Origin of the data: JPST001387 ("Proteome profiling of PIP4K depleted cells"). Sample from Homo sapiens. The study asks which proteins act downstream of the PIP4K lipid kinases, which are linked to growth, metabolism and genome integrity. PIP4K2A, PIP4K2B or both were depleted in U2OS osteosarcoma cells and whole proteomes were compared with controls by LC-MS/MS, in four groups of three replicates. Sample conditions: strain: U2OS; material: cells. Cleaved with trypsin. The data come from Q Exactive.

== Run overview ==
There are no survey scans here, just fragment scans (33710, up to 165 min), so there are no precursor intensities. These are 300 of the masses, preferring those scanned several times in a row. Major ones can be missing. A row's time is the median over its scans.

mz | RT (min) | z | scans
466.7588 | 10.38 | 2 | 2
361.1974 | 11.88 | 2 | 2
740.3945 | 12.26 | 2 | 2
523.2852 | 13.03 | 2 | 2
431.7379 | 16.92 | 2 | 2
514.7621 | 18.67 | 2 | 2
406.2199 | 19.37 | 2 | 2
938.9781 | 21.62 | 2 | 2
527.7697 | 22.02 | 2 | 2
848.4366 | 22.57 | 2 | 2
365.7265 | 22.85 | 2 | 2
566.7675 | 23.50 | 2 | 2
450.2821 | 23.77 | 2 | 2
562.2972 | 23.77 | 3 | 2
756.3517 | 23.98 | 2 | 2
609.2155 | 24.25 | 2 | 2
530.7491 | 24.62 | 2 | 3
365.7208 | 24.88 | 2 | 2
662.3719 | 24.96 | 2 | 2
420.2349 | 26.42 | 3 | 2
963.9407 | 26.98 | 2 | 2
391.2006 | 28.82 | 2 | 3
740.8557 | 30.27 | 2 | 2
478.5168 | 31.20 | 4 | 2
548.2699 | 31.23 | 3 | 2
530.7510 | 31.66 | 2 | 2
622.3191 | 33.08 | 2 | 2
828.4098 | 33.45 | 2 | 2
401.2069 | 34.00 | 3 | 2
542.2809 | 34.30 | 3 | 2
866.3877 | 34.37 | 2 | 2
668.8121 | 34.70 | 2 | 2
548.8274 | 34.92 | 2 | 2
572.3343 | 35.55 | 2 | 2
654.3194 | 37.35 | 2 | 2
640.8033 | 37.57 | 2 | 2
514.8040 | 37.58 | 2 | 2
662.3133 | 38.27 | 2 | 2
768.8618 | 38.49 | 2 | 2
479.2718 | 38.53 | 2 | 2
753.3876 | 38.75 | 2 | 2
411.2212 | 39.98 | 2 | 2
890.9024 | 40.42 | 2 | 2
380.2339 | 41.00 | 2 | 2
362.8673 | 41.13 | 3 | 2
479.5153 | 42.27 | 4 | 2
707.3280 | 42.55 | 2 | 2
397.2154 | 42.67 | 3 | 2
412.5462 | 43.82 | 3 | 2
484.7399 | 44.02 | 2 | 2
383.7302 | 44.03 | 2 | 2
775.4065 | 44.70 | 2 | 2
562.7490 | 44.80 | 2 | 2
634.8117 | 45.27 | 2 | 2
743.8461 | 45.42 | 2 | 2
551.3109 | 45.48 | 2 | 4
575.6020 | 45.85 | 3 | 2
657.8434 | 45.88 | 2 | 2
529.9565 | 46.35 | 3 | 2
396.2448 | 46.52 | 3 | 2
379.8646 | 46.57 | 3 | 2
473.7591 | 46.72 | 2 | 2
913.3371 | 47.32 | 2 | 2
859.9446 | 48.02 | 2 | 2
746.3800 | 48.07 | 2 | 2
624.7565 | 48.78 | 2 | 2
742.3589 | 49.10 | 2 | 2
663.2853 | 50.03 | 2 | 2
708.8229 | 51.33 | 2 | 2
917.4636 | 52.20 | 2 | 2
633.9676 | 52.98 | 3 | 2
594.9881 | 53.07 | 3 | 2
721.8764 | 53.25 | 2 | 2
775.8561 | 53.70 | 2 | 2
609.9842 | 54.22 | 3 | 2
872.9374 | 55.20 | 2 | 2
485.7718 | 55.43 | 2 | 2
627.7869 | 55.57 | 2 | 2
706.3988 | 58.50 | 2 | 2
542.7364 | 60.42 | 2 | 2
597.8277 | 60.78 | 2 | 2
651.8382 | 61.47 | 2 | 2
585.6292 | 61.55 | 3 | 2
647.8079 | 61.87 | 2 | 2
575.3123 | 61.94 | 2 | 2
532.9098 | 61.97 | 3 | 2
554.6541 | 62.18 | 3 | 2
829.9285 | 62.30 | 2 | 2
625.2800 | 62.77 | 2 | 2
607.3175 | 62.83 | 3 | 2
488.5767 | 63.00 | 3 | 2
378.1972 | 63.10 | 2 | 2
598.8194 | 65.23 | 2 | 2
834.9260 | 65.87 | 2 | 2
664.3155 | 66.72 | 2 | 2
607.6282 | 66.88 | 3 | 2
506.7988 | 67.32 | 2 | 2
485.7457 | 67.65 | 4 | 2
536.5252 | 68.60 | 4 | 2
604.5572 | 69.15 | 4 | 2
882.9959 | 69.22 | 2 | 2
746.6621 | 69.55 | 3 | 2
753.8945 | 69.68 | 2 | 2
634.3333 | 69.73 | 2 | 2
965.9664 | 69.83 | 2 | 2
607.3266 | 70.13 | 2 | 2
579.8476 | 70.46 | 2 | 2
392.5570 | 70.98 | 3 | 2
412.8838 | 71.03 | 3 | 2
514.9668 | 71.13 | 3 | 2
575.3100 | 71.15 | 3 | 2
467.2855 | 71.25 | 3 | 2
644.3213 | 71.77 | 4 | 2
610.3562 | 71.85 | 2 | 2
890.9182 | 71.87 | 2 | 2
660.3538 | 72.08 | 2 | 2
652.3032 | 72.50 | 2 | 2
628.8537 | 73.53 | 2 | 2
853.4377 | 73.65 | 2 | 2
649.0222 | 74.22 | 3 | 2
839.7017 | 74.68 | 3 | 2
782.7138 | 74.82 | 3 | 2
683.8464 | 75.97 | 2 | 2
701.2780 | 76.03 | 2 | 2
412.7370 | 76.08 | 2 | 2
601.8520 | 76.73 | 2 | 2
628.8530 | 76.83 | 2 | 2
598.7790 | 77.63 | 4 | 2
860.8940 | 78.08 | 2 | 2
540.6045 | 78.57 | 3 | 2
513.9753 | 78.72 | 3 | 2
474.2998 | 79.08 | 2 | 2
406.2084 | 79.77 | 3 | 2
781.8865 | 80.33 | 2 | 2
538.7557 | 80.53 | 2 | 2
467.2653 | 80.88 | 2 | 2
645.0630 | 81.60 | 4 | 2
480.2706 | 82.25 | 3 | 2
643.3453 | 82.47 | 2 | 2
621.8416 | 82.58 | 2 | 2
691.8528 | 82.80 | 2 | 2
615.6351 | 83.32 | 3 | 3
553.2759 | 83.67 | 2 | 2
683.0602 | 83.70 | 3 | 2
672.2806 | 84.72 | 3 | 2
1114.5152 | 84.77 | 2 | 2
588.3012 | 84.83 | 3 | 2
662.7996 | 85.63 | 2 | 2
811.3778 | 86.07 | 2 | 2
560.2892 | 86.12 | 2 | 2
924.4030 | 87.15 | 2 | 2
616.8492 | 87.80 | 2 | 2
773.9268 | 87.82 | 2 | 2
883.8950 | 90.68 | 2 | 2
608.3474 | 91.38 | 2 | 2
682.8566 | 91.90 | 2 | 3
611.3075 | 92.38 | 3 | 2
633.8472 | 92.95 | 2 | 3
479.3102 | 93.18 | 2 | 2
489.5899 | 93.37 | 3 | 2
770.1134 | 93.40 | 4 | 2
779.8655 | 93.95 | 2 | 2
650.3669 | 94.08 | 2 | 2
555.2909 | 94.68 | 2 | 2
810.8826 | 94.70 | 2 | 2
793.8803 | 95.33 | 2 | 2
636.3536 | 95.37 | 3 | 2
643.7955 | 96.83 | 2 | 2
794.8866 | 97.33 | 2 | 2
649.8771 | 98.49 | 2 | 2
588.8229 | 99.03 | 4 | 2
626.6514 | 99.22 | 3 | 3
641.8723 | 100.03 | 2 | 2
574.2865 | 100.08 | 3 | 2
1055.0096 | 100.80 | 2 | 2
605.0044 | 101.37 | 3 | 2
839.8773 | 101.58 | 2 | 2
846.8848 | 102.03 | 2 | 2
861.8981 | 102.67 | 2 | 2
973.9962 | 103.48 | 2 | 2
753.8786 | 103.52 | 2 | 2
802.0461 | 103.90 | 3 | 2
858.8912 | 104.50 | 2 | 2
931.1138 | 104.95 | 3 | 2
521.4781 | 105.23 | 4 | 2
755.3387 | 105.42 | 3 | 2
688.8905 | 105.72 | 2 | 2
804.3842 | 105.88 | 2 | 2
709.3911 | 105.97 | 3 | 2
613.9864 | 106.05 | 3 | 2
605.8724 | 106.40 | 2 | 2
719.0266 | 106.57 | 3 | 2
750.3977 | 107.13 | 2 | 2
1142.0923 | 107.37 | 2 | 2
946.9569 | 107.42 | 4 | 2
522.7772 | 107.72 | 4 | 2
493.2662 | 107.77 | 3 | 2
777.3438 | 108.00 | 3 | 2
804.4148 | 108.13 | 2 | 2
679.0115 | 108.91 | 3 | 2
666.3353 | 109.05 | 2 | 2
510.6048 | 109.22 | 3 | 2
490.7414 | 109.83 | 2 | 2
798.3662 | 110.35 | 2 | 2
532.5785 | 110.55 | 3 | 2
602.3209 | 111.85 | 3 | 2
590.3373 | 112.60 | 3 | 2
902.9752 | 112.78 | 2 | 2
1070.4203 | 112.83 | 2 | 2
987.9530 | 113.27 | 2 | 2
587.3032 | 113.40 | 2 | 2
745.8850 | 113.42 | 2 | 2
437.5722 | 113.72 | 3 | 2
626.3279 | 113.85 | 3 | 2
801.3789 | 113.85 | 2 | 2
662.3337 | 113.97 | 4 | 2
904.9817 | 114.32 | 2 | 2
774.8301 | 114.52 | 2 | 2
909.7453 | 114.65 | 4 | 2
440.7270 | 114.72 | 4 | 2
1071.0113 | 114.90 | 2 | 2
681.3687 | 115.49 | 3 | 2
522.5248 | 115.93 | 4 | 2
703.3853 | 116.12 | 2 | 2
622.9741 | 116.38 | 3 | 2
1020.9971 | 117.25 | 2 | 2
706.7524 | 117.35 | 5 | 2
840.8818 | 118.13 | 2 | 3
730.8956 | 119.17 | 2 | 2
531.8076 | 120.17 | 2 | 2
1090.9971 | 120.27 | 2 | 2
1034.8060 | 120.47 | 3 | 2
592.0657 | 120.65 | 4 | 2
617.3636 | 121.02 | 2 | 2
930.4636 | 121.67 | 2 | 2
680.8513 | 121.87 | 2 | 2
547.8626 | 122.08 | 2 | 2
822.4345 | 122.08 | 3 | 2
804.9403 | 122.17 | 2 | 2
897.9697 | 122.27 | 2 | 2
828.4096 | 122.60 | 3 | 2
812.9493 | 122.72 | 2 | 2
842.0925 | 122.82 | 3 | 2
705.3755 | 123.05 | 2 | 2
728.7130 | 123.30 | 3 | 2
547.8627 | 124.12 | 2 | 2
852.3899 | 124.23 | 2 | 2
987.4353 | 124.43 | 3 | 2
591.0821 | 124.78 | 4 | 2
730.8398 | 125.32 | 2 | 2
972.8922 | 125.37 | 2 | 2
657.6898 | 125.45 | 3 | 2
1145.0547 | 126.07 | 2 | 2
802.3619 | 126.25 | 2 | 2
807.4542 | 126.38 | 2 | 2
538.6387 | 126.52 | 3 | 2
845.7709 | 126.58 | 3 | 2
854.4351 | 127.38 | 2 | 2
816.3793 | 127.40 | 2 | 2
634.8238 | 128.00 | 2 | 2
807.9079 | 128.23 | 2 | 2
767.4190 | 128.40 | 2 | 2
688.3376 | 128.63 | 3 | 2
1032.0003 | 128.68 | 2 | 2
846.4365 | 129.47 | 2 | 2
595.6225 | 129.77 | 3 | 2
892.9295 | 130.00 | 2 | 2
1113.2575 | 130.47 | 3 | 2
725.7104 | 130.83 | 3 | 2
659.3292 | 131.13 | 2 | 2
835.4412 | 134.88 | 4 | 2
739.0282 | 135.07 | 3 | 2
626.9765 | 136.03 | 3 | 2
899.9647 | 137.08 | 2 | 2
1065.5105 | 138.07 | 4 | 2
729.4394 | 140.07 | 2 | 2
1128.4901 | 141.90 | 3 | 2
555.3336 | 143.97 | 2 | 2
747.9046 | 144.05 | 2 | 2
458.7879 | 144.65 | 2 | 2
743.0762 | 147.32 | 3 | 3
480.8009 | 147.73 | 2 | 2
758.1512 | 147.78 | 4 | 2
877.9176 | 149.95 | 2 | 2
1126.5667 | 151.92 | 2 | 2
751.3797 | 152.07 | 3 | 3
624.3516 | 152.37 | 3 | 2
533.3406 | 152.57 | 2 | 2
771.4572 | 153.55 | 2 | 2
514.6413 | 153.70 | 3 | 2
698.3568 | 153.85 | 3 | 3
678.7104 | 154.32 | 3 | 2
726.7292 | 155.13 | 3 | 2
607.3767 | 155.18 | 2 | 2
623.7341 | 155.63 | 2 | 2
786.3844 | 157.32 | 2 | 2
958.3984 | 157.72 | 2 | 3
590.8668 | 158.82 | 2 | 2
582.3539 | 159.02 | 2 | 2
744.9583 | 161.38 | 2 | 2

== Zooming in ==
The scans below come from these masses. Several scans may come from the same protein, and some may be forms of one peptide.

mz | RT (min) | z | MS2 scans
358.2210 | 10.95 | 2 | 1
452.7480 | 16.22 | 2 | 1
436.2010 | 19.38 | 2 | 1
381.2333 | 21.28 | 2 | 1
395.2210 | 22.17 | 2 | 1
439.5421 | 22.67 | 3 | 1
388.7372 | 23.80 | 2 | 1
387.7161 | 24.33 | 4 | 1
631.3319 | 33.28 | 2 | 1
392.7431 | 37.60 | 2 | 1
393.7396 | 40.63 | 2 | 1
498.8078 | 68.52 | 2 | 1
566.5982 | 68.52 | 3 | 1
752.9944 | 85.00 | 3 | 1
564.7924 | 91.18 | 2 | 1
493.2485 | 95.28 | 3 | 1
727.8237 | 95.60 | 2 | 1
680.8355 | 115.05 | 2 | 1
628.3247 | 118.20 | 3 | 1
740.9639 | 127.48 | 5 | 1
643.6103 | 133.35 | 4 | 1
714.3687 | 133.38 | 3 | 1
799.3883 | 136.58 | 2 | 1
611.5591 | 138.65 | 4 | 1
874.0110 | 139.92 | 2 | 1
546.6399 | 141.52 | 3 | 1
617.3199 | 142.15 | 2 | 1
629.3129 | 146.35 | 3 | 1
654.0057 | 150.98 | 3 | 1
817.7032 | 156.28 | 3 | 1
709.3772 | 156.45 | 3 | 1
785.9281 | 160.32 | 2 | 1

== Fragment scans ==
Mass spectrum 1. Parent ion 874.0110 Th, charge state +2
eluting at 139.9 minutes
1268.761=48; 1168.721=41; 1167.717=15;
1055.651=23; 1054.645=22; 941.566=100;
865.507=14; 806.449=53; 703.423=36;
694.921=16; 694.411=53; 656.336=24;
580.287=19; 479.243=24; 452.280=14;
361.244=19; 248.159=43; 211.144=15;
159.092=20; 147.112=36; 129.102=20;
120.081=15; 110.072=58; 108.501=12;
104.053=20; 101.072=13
Matched peaks:
147.11	y1
248.16	y2
361.24	y3
941.57	y8
1054.65	y9
1167.72	y10
1268.76	y11
703.42	y12^2+
479.24	b4
580.29	b5
806.45	b7
129.10	y1-18
694.41	y12-18^2+
694.92	y12-17^2+
865.51	parent-17^2+
211.14	internal-PL
101.07	imm(Q)
104.05	imm(M)
110.07	imm(H)
1055.65	y9 isotope
Possible identities: {"MPLHTIIPLLQELTK": "very high"}

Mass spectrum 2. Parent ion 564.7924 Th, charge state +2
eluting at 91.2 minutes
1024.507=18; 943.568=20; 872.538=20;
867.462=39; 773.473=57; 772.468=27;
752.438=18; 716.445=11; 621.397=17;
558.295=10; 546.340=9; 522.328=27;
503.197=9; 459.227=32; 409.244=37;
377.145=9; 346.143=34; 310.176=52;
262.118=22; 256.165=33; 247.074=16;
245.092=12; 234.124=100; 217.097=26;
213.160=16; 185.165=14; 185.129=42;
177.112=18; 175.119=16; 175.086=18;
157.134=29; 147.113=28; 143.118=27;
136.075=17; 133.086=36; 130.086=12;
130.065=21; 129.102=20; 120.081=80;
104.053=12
Matched peaks:
147.11	y1
310.18	y2
409.24	y3
522.33	y4
621.40	y5
752.44	y6
867.46	y7
262.12	b2
377.15	b3
129.10	y1-18
130.09	y1-17
245.09	b2-17
234.12	a2
185.17	internal-VI-28
213.16	internal-VI
247.07	internal-DM
346.14	internal-DMV
459.23	internal-DMVI
104.05	imm(M)
120.08	imm(F)
136.08	imm(Y)
Possible identities: {"NFDMVIVYK": "very high"}

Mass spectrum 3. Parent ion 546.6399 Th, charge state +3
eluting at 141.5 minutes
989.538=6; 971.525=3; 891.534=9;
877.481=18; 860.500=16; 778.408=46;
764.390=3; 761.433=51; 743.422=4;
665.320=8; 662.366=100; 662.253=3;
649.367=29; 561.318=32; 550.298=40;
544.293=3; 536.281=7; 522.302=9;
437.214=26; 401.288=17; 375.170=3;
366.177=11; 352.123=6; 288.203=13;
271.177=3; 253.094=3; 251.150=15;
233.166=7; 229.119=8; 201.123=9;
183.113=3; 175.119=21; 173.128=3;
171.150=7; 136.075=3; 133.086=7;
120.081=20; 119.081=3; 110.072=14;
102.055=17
Matched peaks:
175.12	y1
288.20	y2
401.29	y3
561.32	y4
662.37	y5
761.43	y6
860.50	y7
989.54	y8
251.15	b2
366.18	b3
437.21	b4
550.30	b5
649.37	b6
778.41	b7
877.48	b8
271.18	y2-17
544.29	y4-17
743.42	y6-18
971.53	y8-18
522.30	a5
173.13	internal-VT-28
183.11	internal-VT-18
201.12	internal-VT
229.12	internal-VE
253.09	internal-HD
375.17	internal-TC[Carbamidomethyl]L
102.06	imm(E)
110.07	imm(H)
Possible identities: {"LHDAIVEVVTC[Carbamidomethyl]LLR": "very high"}

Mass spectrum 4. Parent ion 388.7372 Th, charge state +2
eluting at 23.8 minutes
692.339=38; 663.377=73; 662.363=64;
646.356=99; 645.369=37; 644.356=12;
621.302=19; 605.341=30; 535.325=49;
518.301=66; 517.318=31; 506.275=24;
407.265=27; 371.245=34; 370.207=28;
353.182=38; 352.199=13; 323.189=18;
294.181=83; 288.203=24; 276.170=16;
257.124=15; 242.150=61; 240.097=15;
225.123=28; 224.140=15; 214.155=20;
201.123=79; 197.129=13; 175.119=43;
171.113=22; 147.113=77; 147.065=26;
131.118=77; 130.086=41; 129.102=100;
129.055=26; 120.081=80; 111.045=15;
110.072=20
Matched peaks:
147.11	y1
407.27	y3
535.33	y4
663.38	y6
171.11	b2
242.15	b3
370.21	b4
129.10	y1-18
130.09	y1-17
518.30	y4-17
646.36	y6-17
224.14	b3-18
352.20	b4-18
353.18	b4-17
214.16	a3
257.12	internal-GAQ
120.08	imm(F)
Possible identities: {"LGAQFLK": "high", "LGAQLFK": "very low"}

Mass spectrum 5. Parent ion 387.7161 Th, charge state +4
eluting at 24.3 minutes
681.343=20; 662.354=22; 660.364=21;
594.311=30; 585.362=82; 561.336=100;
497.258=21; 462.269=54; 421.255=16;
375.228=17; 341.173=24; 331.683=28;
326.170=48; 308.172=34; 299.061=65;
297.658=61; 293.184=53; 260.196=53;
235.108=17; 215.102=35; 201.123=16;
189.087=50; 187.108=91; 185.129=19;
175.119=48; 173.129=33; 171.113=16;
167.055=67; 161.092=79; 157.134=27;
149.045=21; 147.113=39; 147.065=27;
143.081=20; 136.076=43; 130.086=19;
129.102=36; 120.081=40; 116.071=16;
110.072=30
Matched peaks:
175.12	y1
497.26	y4
594.31	y5
297.66	y5^2+
681.34	y6
341.17	y6^2+
308.17	b3
421.26	b4
110.07	imm(H)
136.08	imm(Y)
Possible identities: {"GHLLYVALSPGQHR": "high"}

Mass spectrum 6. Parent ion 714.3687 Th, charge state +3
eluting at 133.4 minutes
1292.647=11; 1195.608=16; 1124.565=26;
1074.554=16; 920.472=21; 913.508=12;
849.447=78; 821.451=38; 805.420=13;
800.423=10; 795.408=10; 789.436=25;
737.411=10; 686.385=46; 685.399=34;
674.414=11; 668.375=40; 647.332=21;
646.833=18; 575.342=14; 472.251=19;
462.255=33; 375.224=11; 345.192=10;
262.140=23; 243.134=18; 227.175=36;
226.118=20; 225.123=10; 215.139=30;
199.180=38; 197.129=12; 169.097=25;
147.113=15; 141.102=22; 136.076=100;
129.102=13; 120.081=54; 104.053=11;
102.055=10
Matched peaks:
147.11	y1
262.14	y2
375.22	y3
462.26	y4
575.34	y5
674.41	y6
789.44	y7
920.47	y8
1124.57	y10
1195.61	y11
1292.65	y12
646.83	y12^2+
472.25	b4
686.39	b6
849.45	b7
1074.55	b10
129.10	y1-18
120.08	b2-17^2+
668.38	b6-18
821.45	a7
141.10	internal-PA-28
169.10	internal-PA
197.13	internal-IT-18
215.14	internal-IT
226.12	internal-PAG
104.05	imm(M)
136.08	imm(Y)
647.33	y12^2+ isotope
Possible identities: {"VRTDITYPAGFMDVISIDK": "very high"}

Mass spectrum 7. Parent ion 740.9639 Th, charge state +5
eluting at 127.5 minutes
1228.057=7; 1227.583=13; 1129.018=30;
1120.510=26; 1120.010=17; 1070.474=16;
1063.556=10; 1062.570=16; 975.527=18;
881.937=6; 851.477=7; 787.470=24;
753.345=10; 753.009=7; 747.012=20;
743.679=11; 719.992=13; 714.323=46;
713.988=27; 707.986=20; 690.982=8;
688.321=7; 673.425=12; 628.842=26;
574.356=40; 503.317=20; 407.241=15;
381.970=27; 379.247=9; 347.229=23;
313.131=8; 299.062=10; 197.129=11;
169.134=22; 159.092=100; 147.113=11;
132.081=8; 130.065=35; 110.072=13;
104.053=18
Matched peaks:
147.11	y1
347.23	y3
503.32	y5
574.36	y6
673.43	y7
787.47	y8
975.53	y10
1062.57	y11
407.24	b4
688.32	b12^2+
690.98	b19^3+
719.99	b20^3+
1129.02	b21^2+
753.01	b21^3+
1070.47	b20-18^2+
1120.01	b21-18^2+
379.25	a4
169.13	internal-VP-28
197.13	internal-VP
104.05	imm(M)
110.07	imm(H)
159.09	imm(W)
753.35	b21^3+ isotope
1120.51	b21-18^2+ isotope
Possible identities: {"LGVHPLSC[Carbamidomethyl]HGW[Dioxidation]VLGEHGDSSVPVWSGMNVAGVSLK": "very low"}

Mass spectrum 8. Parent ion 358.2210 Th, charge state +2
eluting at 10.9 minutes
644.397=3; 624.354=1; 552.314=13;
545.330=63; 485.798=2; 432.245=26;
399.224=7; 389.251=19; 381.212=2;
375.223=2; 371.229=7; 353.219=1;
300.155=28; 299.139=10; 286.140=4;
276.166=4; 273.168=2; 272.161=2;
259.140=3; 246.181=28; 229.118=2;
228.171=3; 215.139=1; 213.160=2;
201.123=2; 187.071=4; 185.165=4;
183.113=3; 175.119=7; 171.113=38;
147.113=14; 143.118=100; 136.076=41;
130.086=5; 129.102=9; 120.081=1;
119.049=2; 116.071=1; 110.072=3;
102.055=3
Matched peaks:
147.11	y1
246.18	y2
375.22	y3
432.25	y4
545.33	y5
273.17	y5^2+
644.40	y6
171.11	b2
129.10	y1-18
130.09	y1-17
228.17	y2-18
143.12	a2
185.17	internal-VL-28
187.07	internal-GE
201.12	internal-EV-28
213.16	internal-VL
229.12	internal-EV
286.14	internal-GEV
300.16	internal-LGE
399.22	internal-VLGE
102.06	imm(E)
Possible identities: {"AVLGEVK": "very high"}

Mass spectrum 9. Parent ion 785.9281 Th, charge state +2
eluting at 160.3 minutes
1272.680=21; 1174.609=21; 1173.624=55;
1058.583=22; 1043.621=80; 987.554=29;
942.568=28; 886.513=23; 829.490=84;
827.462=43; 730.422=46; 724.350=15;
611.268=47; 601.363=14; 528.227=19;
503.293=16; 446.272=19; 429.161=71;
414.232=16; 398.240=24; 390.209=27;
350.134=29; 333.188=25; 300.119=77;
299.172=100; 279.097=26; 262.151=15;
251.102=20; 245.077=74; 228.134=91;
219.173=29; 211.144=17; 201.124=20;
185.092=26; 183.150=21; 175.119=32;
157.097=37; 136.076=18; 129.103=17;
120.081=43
Matched peaks:
175.12	y1
262.15	y2
333.19	y3
446.27	y4
886.51	y8
987.55	y9
1173.62	y11
1272.68	y12
157.10	b1
228.13	b2
299.17	b3
398.24	b4
129.10	a1
Possible identities: {"[Carbamyl]-LAAVDATVNQVLASR": "high"}

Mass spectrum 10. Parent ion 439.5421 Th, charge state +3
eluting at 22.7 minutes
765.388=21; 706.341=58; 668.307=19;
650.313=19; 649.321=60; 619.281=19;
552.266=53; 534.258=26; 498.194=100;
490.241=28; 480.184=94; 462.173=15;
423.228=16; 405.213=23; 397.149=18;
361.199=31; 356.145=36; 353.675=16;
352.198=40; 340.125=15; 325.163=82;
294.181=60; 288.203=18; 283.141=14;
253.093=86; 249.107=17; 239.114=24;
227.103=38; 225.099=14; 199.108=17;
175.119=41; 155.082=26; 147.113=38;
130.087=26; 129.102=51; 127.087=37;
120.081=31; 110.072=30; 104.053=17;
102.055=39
Matched peaks:
147.11	y1
294.18	y2
423.23	y3
552.27	y4
649.32	y5
325.16	y5^2+
706.34	y6
353.68	y6^2+
253.09	b2
340.13	b3
397.15	b4
498.19	b5
668.31	b7
129.10	y1-18
130.09	y1-17
405.21	y3-18
534.26	y4-18
480.18	b5-18
225.10	a2
127.09	internal-GP-28
155.08	internal-GP
199.11	internal-PE-28
227.10	internal-PE
356.15	internal-PEE
102.06	imm(E)
110.07	imm(H)
120.08	imm(F)
Possible identities: {"DHSGTLGPEEFK": "very high"}

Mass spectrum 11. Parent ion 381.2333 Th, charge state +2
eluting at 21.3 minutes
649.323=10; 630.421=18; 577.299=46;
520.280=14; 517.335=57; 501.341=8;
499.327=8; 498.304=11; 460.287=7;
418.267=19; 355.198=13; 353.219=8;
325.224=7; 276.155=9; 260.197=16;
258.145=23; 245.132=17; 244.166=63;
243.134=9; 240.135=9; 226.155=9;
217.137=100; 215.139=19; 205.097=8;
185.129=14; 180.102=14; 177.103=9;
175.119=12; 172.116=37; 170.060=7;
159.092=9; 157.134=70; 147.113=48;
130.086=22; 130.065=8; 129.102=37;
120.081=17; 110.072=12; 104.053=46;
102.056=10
Matched peaks:
147.11	y1
260.20	y2
418.27	y4
517.34	y5
630.42	y6
245.13	b2
129.10	y1-18
130.09	y1-17
499.33	y5-18
217.14	a2
240.14	internal-VGT-18
258.15	internal-VGT
104.05	imm(M)
Possible identities: {"MIVGTLK": "very high"}

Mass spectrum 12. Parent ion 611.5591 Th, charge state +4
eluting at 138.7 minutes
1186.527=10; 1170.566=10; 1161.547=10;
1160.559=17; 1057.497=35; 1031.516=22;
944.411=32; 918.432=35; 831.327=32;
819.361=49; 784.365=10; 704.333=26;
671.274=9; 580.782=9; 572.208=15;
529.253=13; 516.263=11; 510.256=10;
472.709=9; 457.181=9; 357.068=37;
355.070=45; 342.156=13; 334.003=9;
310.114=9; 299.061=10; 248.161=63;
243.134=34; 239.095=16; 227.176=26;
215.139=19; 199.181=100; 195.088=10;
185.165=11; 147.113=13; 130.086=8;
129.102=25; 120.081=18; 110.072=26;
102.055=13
Matched peaks:
147.11	y1
248.16	y2
510.26	y4
704.33	y6
819.36	y7
918.43	y8
1031.52	y9
516.26	y9^2+
1160.56	y10
580.78	y10^2+
227.18	b2
1057.50	b10
529.25	b10^2+
129.10	y1-18
130.09	y1-17
199.18	a2
195.09	internal-GH
215.14	internal-LE-28
243.13	internal-LE
310.11	internal-DGH
342.16	internal-FGH
457.18	internal-DGHF
102.06	imm(E)
110.07	imm(H)
120.08	imm(F)
Possible identities: {"LLFGHSTEGDILELVDGHFDTK": "very high"}

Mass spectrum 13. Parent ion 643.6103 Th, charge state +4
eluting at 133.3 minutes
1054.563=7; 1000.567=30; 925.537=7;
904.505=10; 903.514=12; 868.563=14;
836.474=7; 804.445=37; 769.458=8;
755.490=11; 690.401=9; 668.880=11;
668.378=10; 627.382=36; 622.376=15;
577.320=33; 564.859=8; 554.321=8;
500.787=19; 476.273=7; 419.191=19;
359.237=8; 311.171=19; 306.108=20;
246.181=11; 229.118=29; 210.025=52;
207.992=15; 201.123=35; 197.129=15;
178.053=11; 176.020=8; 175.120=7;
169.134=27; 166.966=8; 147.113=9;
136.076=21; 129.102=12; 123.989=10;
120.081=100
Matched peaks:
147.11	y1
246.18	y2
476.27	y4
577.32	y5
690.40	y6
804.45	y7
903.51	y8
1000.57	y9
500.79	y9^2+
229.12	b2
769.46	b7
1054.56	b10
129.10	y1-18
668.38	b13-18^2+
201.12	a2
169.13	internal-PV-28
197.13	internal-PV
311.17	internal-PVN
120.08	imm(F)
668.88	b13-18^2+ isotope
Possible identities: {"VETGILRPGMVVTFAPVNITTEVK": "high"}

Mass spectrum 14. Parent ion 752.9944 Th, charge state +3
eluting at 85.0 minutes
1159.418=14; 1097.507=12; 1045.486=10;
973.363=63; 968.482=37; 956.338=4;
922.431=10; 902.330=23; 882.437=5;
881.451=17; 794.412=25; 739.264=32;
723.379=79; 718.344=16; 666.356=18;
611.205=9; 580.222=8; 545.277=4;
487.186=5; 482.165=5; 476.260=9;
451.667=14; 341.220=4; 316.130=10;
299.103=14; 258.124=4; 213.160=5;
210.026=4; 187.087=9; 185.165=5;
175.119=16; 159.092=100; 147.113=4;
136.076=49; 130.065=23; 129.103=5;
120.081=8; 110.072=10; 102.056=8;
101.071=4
Matched peaks: none made
Possible identities: not identified

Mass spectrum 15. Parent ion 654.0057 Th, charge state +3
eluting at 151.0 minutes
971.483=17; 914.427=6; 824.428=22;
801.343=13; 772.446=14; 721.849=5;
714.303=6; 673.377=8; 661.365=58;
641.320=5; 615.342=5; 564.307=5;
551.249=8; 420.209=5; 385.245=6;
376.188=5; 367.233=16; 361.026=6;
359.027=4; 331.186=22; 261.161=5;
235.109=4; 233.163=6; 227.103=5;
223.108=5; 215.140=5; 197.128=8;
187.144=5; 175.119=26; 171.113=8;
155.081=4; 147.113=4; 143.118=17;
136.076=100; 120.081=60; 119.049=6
Matched peaks: none made
Possible identities: none found

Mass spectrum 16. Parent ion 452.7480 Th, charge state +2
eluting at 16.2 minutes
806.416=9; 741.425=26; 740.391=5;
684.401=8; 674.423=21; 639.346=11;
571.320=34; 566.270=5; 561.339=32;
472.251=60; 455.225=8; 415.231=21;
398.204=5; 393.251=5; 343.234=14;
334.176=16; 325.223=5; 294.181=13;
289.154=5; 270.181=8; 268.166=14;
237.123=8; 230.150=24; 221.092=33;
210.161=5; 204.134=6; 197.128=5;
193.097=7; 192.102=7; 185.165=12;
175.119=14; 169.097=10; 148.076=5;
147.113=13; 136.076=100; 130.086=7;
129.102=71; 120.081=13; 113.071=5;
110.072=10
Matched peaks:
147.11	y1
204.13	y2
415.23	y4
472.25	y5
571.32	y6
684.40	y7
741.43	y8
221.09	b2
334.18	b3
129.10	y1-18
130.09	y1-17
398.20	y4-17
455.23	y5-17
193.10	a2
270.18	internal-GLV
136.08	imm(Y)
Possible identities: {"YGLVGPNGK": "very high"}

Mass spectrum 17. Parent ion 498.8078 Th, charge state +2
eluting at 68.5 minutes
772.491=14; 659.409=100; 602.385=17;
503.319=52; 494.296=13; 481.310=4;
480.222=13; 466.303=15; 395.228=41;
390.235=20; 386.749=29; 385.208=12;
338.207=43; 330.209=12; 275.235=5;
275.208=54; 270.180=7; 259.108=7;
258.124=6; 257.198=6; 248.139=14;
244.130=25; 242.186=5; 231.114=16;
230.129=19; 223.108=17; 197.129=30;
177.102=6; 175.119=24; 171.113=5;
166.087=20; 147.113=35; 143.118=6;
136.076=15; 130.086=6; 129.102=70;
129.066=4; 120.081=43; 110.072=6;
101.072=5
Matched peaks:
147.11	y1
275.21	y2
390.24	y3
503.32	y4
602.39	y5
659.41	y6
330.21	y6^2+
772.49	y7
386.75	y7^2+
338.21	b3
395.23	b4
494.30	b5
129.10	y1-18
130.09	y1-17
257.20	y2-18
197.13	a2
466.30	a5
143.12	internal-LG-28
171.11	internal-LG
244.13	internal-DK
270.18	internal-LGV
385.21	internal-GVID
101.07	imm(Q)
Possible identities: {"[Gln->pyro-Glu]-QILGVIDKK": "very high"}

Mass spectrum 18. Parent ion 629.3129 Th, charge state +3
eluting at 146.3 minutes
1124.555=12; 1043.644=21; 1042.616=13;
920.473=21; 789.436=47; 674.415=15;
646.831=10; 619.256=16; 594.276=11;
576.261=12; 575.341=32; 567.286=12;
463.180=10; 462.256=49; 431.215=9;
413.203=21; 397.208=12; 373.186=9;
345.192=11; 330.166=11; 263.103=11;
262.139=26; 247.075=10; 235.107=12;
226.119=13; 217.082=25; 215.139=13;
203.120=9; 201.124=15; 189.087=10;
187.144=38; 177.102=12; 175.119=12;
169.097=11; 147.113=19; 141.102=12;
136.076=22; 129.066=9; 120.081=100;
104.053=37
Compared with scan 6, this peptide measures about 255.17 Da lighter. Shared peaks include scan 6's y1, y2, y4, y5, y7, y8, y10 and y12^2+. Moved by the same mass: that scan's b4 to 217.08 (b2 here), b6 to 431.22 (b4 here), b7 to 594.28 (b5 here).
Matched peaks:
147.11	y1
262.14	y2
462.26	y4
575.34	y5
789.44	y7
920.47	y8
1124.56	y10
646.83	y12^2+
217.08	b2
330.17	b3
431.22	b4
594.28	b5
413.20	b4-18
576.26	b5-18
189.09	a2
129.07	internal-AG
141.10	internal-PA-28
169.10	internal-PA
187.14	internal-IT-28
201.12	internal-IS
215.14	internal-IT
226.12	internal-PAG
247.08	internal-MD
373.19	internal-PAGF
619.26	internal-PAGFMD
104.05	imm(M)
120.08	imm(F)
136.08	imm(Y)
Possible identities: {"TDITYPAGFMDVISIDK": "very high"}

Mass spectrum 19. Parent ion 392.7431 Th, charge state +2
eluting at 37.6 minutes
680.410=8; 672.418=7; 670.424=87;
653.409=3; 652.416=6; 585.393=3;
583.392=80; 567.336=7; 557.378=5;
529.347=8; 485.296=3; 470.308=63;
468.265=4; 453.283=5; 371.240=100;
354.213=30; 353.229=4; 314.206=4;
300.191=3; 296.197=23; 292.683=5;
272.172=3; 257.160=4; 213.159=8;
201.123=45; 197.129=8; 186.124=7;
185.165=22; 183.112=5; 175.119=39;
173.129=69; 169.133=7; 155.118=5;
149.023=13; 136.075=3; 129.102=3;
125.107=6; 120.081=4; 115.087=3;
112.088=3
Matched peaks:
175.12	y1
272.17	y2
371.24	b3
257.16	b5^2+
653.41	y6-17
353.23	b3-18
354.21	b3-17
112.09	imm(R-17)
Possible identities: {"NKKAAPR": "low"}

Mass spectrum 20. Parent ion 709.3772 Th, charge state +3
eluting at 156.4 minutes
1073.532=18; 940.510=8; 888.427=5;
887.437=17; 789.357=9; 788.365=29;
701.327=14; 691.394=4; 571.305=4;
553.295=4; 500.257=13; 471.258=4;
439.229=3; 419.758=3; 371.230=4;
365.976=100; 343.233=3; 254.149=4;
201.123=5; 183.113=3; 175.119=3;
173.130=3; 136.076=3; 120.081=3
Matched peaks:
175.12	y1
500.26	y5
701.33	y7
788.37	y8
887.44	y9
1073.53	y11
201.12	b2
371.23	b4
571.31	b6
940.51	b10
183.11	b2-18
254.15	b3-18
553.30	b6-18
173.13	a2
343.23	a4
Possible identities: {"LSAVEAIANAISVVSSNGPGNR": "high"}

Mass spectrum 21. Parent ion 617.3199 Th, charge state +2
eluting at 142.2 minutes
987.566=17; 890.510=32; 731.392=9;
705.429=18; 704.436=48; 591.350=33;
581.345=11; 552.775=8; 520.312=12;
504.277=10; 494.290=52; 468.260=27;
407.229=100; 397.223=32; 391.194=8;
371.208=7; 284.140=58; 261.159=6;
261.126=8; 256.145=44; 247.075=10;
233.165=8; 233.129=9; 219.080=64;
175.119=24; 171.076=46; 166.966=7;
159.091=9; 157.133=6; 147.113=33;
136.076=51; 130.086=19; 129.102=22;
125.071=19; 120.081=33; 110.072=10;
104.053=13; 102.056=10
Matched peaks:
147.11	y1
407.23	y3
520.31	y4
591.35	y5
704.44	y6
890.51	y7
987.57	y8
494.29	y8^2+
247.08	b2
129.10	y1-18
130.09	y1-17
219.08	a2
233.13	internal-PY-28
256.15	internal-PW-28
261.13	internal-PY
284.14	internal-PW
371.21	internal-WLA
397.22	internal-PWL
468.26	internal-PWLA
581.35	internal-PWLAL
104.05	imm(M)
136.08	imm(Y)
159.09	imm(W)
Possible identities: {"DMPWLALPYK": "very high"}

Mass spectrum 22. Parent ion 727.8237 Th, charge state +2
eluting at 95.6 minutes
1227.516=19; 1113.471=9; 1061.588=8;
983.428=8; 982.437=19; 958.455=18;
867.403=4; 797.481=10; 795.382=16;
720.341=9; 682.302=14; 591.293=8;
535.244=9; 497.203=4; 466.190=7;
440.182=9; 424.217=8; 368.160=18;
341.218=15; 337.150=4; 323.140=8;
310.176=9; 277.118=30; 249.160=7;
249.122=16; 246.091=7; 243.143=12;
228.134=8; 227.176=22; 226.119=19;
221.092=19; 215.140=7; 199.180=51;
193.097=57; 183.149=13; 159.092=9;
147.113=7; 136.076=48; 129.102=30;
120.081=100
Matched peaks:
310.18	y2
424.22	y3
682.30	y5
795.38	y6
958.46	y7
221.09	b2
368.16	b3
497.20	b4
193.10	a2
243.14	internal-NK
249.12	internal-FE-28
277.12	internal-FE
440.18	internal-YFE
120.08	imm(F)
136.08	imm(Y)
Possible identities: {"GYFEYIEENKY": "high"}

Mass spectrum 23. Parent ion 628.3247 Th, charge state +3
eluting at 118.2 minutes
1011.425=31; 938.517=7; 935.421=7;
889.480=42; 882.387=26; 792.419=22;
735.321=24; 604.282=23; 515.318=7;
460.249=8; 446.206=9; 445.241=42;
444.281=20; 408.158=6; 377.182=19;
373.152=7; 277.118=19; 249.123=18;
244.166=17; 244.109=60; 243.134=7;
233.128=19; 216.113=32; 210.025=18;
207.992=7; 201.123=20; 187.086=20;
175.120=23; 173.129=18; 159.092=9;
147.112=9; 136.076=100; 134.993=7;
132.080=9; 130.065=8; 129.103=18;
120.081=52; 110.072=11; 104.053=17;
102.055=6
Matched peaks:
147.11	y1
444.28	y4
515.32	y5
792.42	y7
889.48	y8
445.24	y8^2+
201.12	b2
129.10	y1-18
173.13	a2
243.13	internal-LE
249.12	internal-EF-28
277.12	internal-EF
446.21	internal-PYNA
102.06	imm(E)
120.08	imm(F)
136.08	imm(Y)
Possible identities: {"LSLEFPSGYPYNAPTVK": "high"}

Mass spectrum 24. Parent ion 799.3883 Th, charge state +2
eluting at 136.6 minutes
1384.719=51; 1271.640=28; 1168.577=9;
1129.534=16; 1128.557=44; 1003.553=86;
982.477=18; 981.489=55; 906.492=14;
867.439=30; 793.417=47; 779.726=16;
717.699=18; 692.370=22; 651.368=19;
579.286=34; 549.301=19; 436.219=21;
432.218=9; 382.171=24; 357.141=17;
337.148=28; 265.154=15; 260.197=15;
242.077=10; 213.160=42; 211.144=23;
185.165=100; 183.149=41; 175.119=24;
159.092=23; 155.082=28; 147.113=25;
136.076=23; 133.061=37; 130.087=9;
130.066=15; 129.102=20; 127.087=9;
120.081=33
Matched peaks:
147.11	y1
260.20	y2
651.37	y5
867.44	y7
981.49	y8
1128.56	y9
357.14	b4
129.10	y1-18
130.09	y1-17
242.08	b3-18
120.08	imm(F)
136.08	imm(Y)
Possible identities: {"DSGPLFNTDYDILK": "very high"}

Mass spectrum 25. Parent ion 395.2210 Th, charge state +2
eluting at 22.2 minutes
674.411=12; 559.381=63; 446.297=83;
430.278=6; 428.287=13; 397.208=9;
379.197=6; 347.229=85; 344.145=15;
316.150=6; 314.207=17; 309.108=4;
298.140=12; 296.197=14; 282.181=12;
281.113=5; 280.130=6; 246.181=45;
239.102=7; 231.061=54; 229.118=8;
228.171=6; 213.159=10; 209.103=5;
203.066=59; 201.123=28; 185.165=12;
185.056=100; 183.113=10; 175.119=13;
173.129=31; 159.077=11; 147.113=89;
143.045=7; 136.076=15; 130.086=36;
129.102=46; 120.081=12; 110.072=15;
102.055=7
Matched peaks:
147.11	y1
246.18	y2
347.23	y3
446.30	y4
559.38	y5
674.41	y6
231.06	b2
344.15	b3
129.10	y1-18
130.09	y1-17
228.17	y2-18
428.29	y4-18
203.07	a2
316.15	a3
173.13	internal-VT-28
183.11	internal-VT-18
185.17	internal-LV-28
201.12	internal-VT
213.16	internal-LV
229.12	internal-DL
296.20	internal-LVT-18
314.21	internal-LVT
Possible identities: {"DDLVTVK": "very high"}

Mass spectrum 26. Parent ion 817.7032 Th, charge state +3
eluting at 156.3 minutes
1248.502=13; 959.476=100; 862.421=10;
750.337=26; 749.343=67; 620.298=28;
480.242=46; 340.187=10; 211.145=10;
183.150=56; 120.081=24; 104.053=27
Matched peaks:
1248.50	y9
959.48	b9
480.24	b9^2+
104.05	imm(M)
Possible identities: {"EGPPAHKLEM[Oxidation]PRQPDC[Carbamidomethyl]QEC[Carbamidomethyl]R": "low"}

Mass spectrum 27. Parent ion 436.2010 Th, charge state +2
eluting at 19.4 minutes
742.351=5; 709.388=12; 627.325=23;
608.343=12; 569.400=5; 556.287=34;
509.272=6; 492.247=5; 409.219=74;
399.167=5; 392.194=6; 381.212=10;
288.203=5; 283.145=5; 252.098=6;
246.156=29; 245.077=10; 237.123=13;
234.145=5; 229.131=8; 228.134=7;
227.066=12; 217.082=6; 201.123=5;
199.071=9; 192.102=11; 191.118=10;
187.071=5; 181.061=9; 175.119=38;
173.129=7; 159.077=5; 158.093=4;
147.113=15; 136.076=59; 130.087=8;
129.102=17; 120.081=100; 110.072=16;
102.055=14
Matched peaks:
175.12	y1
246.16	y2
409.22	y3
556.29	y4
627.33	y5
742.35	y6
245.08	b2
158.09	y1-17
229.13	y2-17
392.19	y3-17
227.07	b2-18
102.06	a1
217.08	a2
159.08	internal-DA-28
187.07	internal-DA
120.08	imm(F)
136.08	imm(Y)
Possible identities: {"EDAFYAR": "very high"}

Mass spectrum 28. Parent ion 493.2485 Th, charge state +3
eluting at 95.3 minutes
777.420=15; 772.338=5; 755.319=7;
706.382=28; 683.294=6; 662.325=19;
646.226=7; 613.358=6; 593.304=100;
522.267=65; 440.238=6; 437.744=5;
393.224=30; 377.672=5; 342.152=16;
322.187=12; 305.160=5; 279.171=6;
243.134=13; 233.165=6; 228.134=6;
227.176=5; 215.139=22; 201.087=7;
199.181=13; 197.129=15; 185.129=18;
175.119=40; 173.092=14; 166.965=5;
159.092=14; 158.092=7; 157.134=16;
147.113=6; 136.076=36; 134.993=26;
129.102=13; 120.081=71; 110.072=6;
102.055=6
Matched peaks:
175.12	y1
322.19	y2
393.22	y3
522.27	y4
593.30	y5
706.38	y6
777.42	y7
243.13	b2
772.34	b8
158.09	y1-17
305.16	y2-17
683.29	b7-18
755.32	b8-17
215.14	a2
157.13	internal-AL-28
173.09	internal-AT
185.13	internal-AL
201.09	internal-AE
102.06	imm(E)
120.08	imm(F)
Possible identities: {"LENDGATALAEAFR": "very high"}

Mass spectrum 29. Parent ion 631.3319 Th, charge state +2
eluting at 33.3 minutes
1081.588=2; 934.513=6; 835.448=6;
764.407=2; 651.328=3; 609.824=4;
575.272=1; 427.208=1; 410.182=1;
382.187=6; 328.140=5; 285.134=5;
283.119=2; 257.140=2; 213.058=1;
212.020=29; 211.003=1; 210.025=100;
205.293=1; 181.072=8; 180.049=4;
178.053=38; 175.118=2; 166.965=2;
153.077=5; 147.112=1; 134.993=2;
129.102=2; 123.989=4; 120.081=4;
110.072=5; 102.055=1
Matched peaks:
147.11	y1
651.33	y6
764.41	y7
835.45	y8
934.51	y9
1081.59	y10
181.07	b1
328.14	b2
427.21	b3
129.10	y1-18
153.08	a1
110.07	imm(H)
120.08	imm(F)
Possible identities: {"[Carbamyl]-HFVALSTNTTK": "high"}

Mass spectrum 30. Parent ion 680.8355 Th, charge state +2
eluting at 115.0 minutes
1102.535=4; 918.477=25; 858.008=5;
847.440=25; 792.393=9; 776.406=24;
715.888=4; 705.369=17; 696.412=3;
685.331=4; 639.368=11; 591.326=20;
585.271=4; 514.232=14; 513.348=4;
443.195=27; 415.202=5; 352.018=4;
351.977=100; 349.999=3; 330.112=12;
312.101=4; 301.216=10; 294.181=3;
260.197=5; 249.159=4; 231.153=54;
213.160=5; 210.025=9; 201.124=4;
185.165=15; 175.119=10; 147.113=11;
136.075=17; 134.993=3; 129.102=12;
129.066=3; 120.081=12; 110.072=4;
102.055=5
Matched peaks:
175.12	y1
591.33	y5
705.37	y6
776.41	y7
847.44	y8
918.48	y9
330.11	b3
443.20	b4
514.23	b5
585.27	b6
312.10	b3-18
415.20	a4
136.08	imm(Y)
Possible identities: {"C[Pyro-carbamidomethyl]SVLAAANPVYGR": "moderate"}

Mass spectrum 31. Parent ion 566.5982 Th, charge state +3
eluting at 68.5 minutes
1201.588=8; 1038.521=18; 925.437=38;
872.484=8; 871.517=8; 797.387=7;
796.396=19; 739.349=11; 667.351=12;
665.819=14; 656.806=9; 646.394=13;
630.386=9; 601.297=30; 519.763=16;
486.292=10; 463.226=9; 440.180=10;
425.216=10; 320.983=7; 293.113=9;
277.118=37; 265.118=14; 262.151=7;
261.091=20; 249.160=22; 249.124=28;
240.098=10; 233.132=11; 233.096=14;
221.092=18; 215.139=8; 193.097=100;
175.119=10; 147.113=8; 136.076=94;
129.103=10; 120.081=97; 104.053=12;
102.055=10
Against scan 22, the neutral mass is about 243.14 Da heavier. Recurring here: scan 22's b2. Shifted by that mass: that scan's y3 to 667.35 (y5 here), y5 to 925.44 (y7 here), y6 to 1038.52 (y8 here), y7 to 1201.59 (y9 here).
Matched peaks:
175.12	y1
262.15	y2
425.22	y3
667.35	y5
796.40	y6
925.44	y7
463.23	y7^2+
1038.52	y8
519.76	y8^2+
1201.59	y9
601.30	y9^2+
665.82	y10^2+
739.35	y11^2+
221.09	b2
656.81	y10-18^2+
193.10	a2
249.12	internal-FE-28
265.12	internal-EY-28
277.12	internal-FE
293.11	internal-EY
440.18	internal-YFE
102.06	imm(E)
120.08	imm(F)
136.08	imm(Y)
Possible identities: {"GYFEYIEENKYSR": "very high"}

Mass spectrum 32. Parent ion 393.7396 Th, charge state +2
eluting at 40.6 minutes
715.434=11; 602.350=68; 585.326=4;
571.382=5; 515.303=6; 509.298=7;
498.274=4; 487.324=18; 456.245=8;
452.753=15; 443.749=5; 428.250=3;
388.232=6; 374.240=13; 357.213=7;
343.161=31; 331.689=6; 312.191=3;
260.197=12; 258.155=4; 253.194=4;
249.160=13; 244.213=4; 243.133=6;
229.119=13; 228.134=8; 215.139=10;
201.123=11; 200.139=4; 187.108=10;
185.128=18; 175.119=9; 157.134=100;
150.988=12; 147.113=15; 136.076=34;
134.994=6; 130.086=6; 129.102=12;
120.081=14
Matched peaks:
147.11	y1
260.20	y2
374.24	y3
487.32	y4
602.35	y5
715.43	y6
185.13	b2
129.10	y1-18
130.09	y1-17
357.21	y3-17
585.33	y5-17
157.13	a2
200.14	internal-LN-28
201.12	internal-LD-28
228.13	internal-LN
229.12	internal-LD
343.16	internal-DLN
456.25	internal-LDLN
Possible identities: {"ALDLNLK": "very high"}

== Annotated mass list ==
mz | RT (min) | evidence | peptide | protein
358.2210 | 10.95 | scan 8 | AVLGEVK | EEF1G
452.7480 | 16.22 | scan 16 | YGLVGPNGK | ABCF1
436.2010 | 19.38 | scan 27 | EDAFYAR | MBOAT7
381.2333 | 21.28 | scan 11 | MIVGTLK | LSM8
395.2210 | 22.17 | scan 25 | DDLVTVK | DLST
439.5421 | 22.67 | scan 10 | DHSGTLGPEEFK | ACTN1
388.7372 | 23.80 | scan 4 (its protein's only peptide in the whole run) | LGAQFLK | MANSC4 (rests on one peptide)
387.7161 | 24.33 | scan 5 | GHLLYVALSPGQHR | PFAS
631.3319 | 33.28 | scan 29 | [Carbamyl]-HFVALSTNTTK | GPI
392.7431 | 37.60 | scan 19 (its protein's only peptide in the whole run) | NKKAAPR (only a guess) | ARHGAP23, if the peptide is right (rests on one peptide)
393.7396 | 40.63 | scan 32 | ALDLNLK | UQCRB (or a close relative)
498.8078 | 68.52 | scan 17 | [Gln->pyro-Glu]-QILGVIDKK | CAPRIN1
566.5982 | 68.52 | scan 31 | GYFEYIEENKYSR | HNRNPU
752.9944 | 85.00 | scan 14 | no label | -
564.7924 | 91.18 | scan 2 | NFDMVIVYK | SUPT16H
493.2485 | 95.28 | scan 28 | LENDGATALAEAFR | RANGAP1
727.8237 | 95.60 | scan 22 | GYFEYIEENKY | HNRNPU
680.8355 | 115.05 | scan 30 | C[Pyro-carbamidomethyl]SVLAAANPVYGR (uncertain) | MCM3, if the peptide is right
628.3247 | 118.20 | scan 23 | LSLEFPSGYPYNAPTVK | UBE2C
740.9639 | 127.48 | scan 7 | LGVHPLSC[Carbamidomethyl]HGW[Dioxidation]VLGEHGDSSVPVWSGMNVAGVSLK (only a guess) | LDHA, if the peptide is right
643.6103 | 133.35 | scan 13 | VETGILRPGMVVTFAPVNITTEVK | EEF1A2
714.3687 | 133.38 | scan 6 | VRTDITYPAGFMDVISIDK | RPS4X
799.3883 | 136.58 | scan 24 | DSGPLFNTDYDILK | POLD3
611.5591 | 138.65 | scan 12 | LLFGHSTEGDILELVDGHFDTK | ENOPH1
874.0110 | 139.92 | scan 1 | MPLHTIIPLLQELTK | WDR43
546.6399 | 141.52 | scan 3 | LHDAIVEVVTC[Carbamidomethyl]LLR | DNM1L
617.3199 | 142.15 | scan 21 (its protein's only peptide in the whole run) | DMPWLALPYK | NXN (rests on one peptide)
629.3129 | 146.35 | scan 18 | TDITYPAGFMDVISIDK | RPS4X
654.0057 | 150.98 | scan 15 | no label | -
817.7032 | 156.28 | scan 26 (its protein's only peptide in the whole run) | EGPPAHKLEM[Oxidation]PRQPDC[Carbamidomethyl]QEC[Carbamidomethyl]R (uncertain) | ERCC6L2, if the peptide is right (rests on one peptide)
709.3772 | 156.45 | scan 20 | LSAVEAIANAISVVSSNGPGNR | UBR5
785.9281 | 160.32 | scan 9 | [Carbamyl]-LAAVDATVNQVLASR | PDIA6

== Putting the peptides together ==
- Scans 6 and 18: 2 peptides of Small ribosomal subunit protein eS4, X isoform (RPS4X, P62701). These scans cover residues 76-94 of its 263 residues.
- Scans 22 and 31: 2 peptides of Heterogeneous nuclear ribonucleoprotein U (HNRNPU, Q00839). These scans cover residues 256-268 of its 825 residues.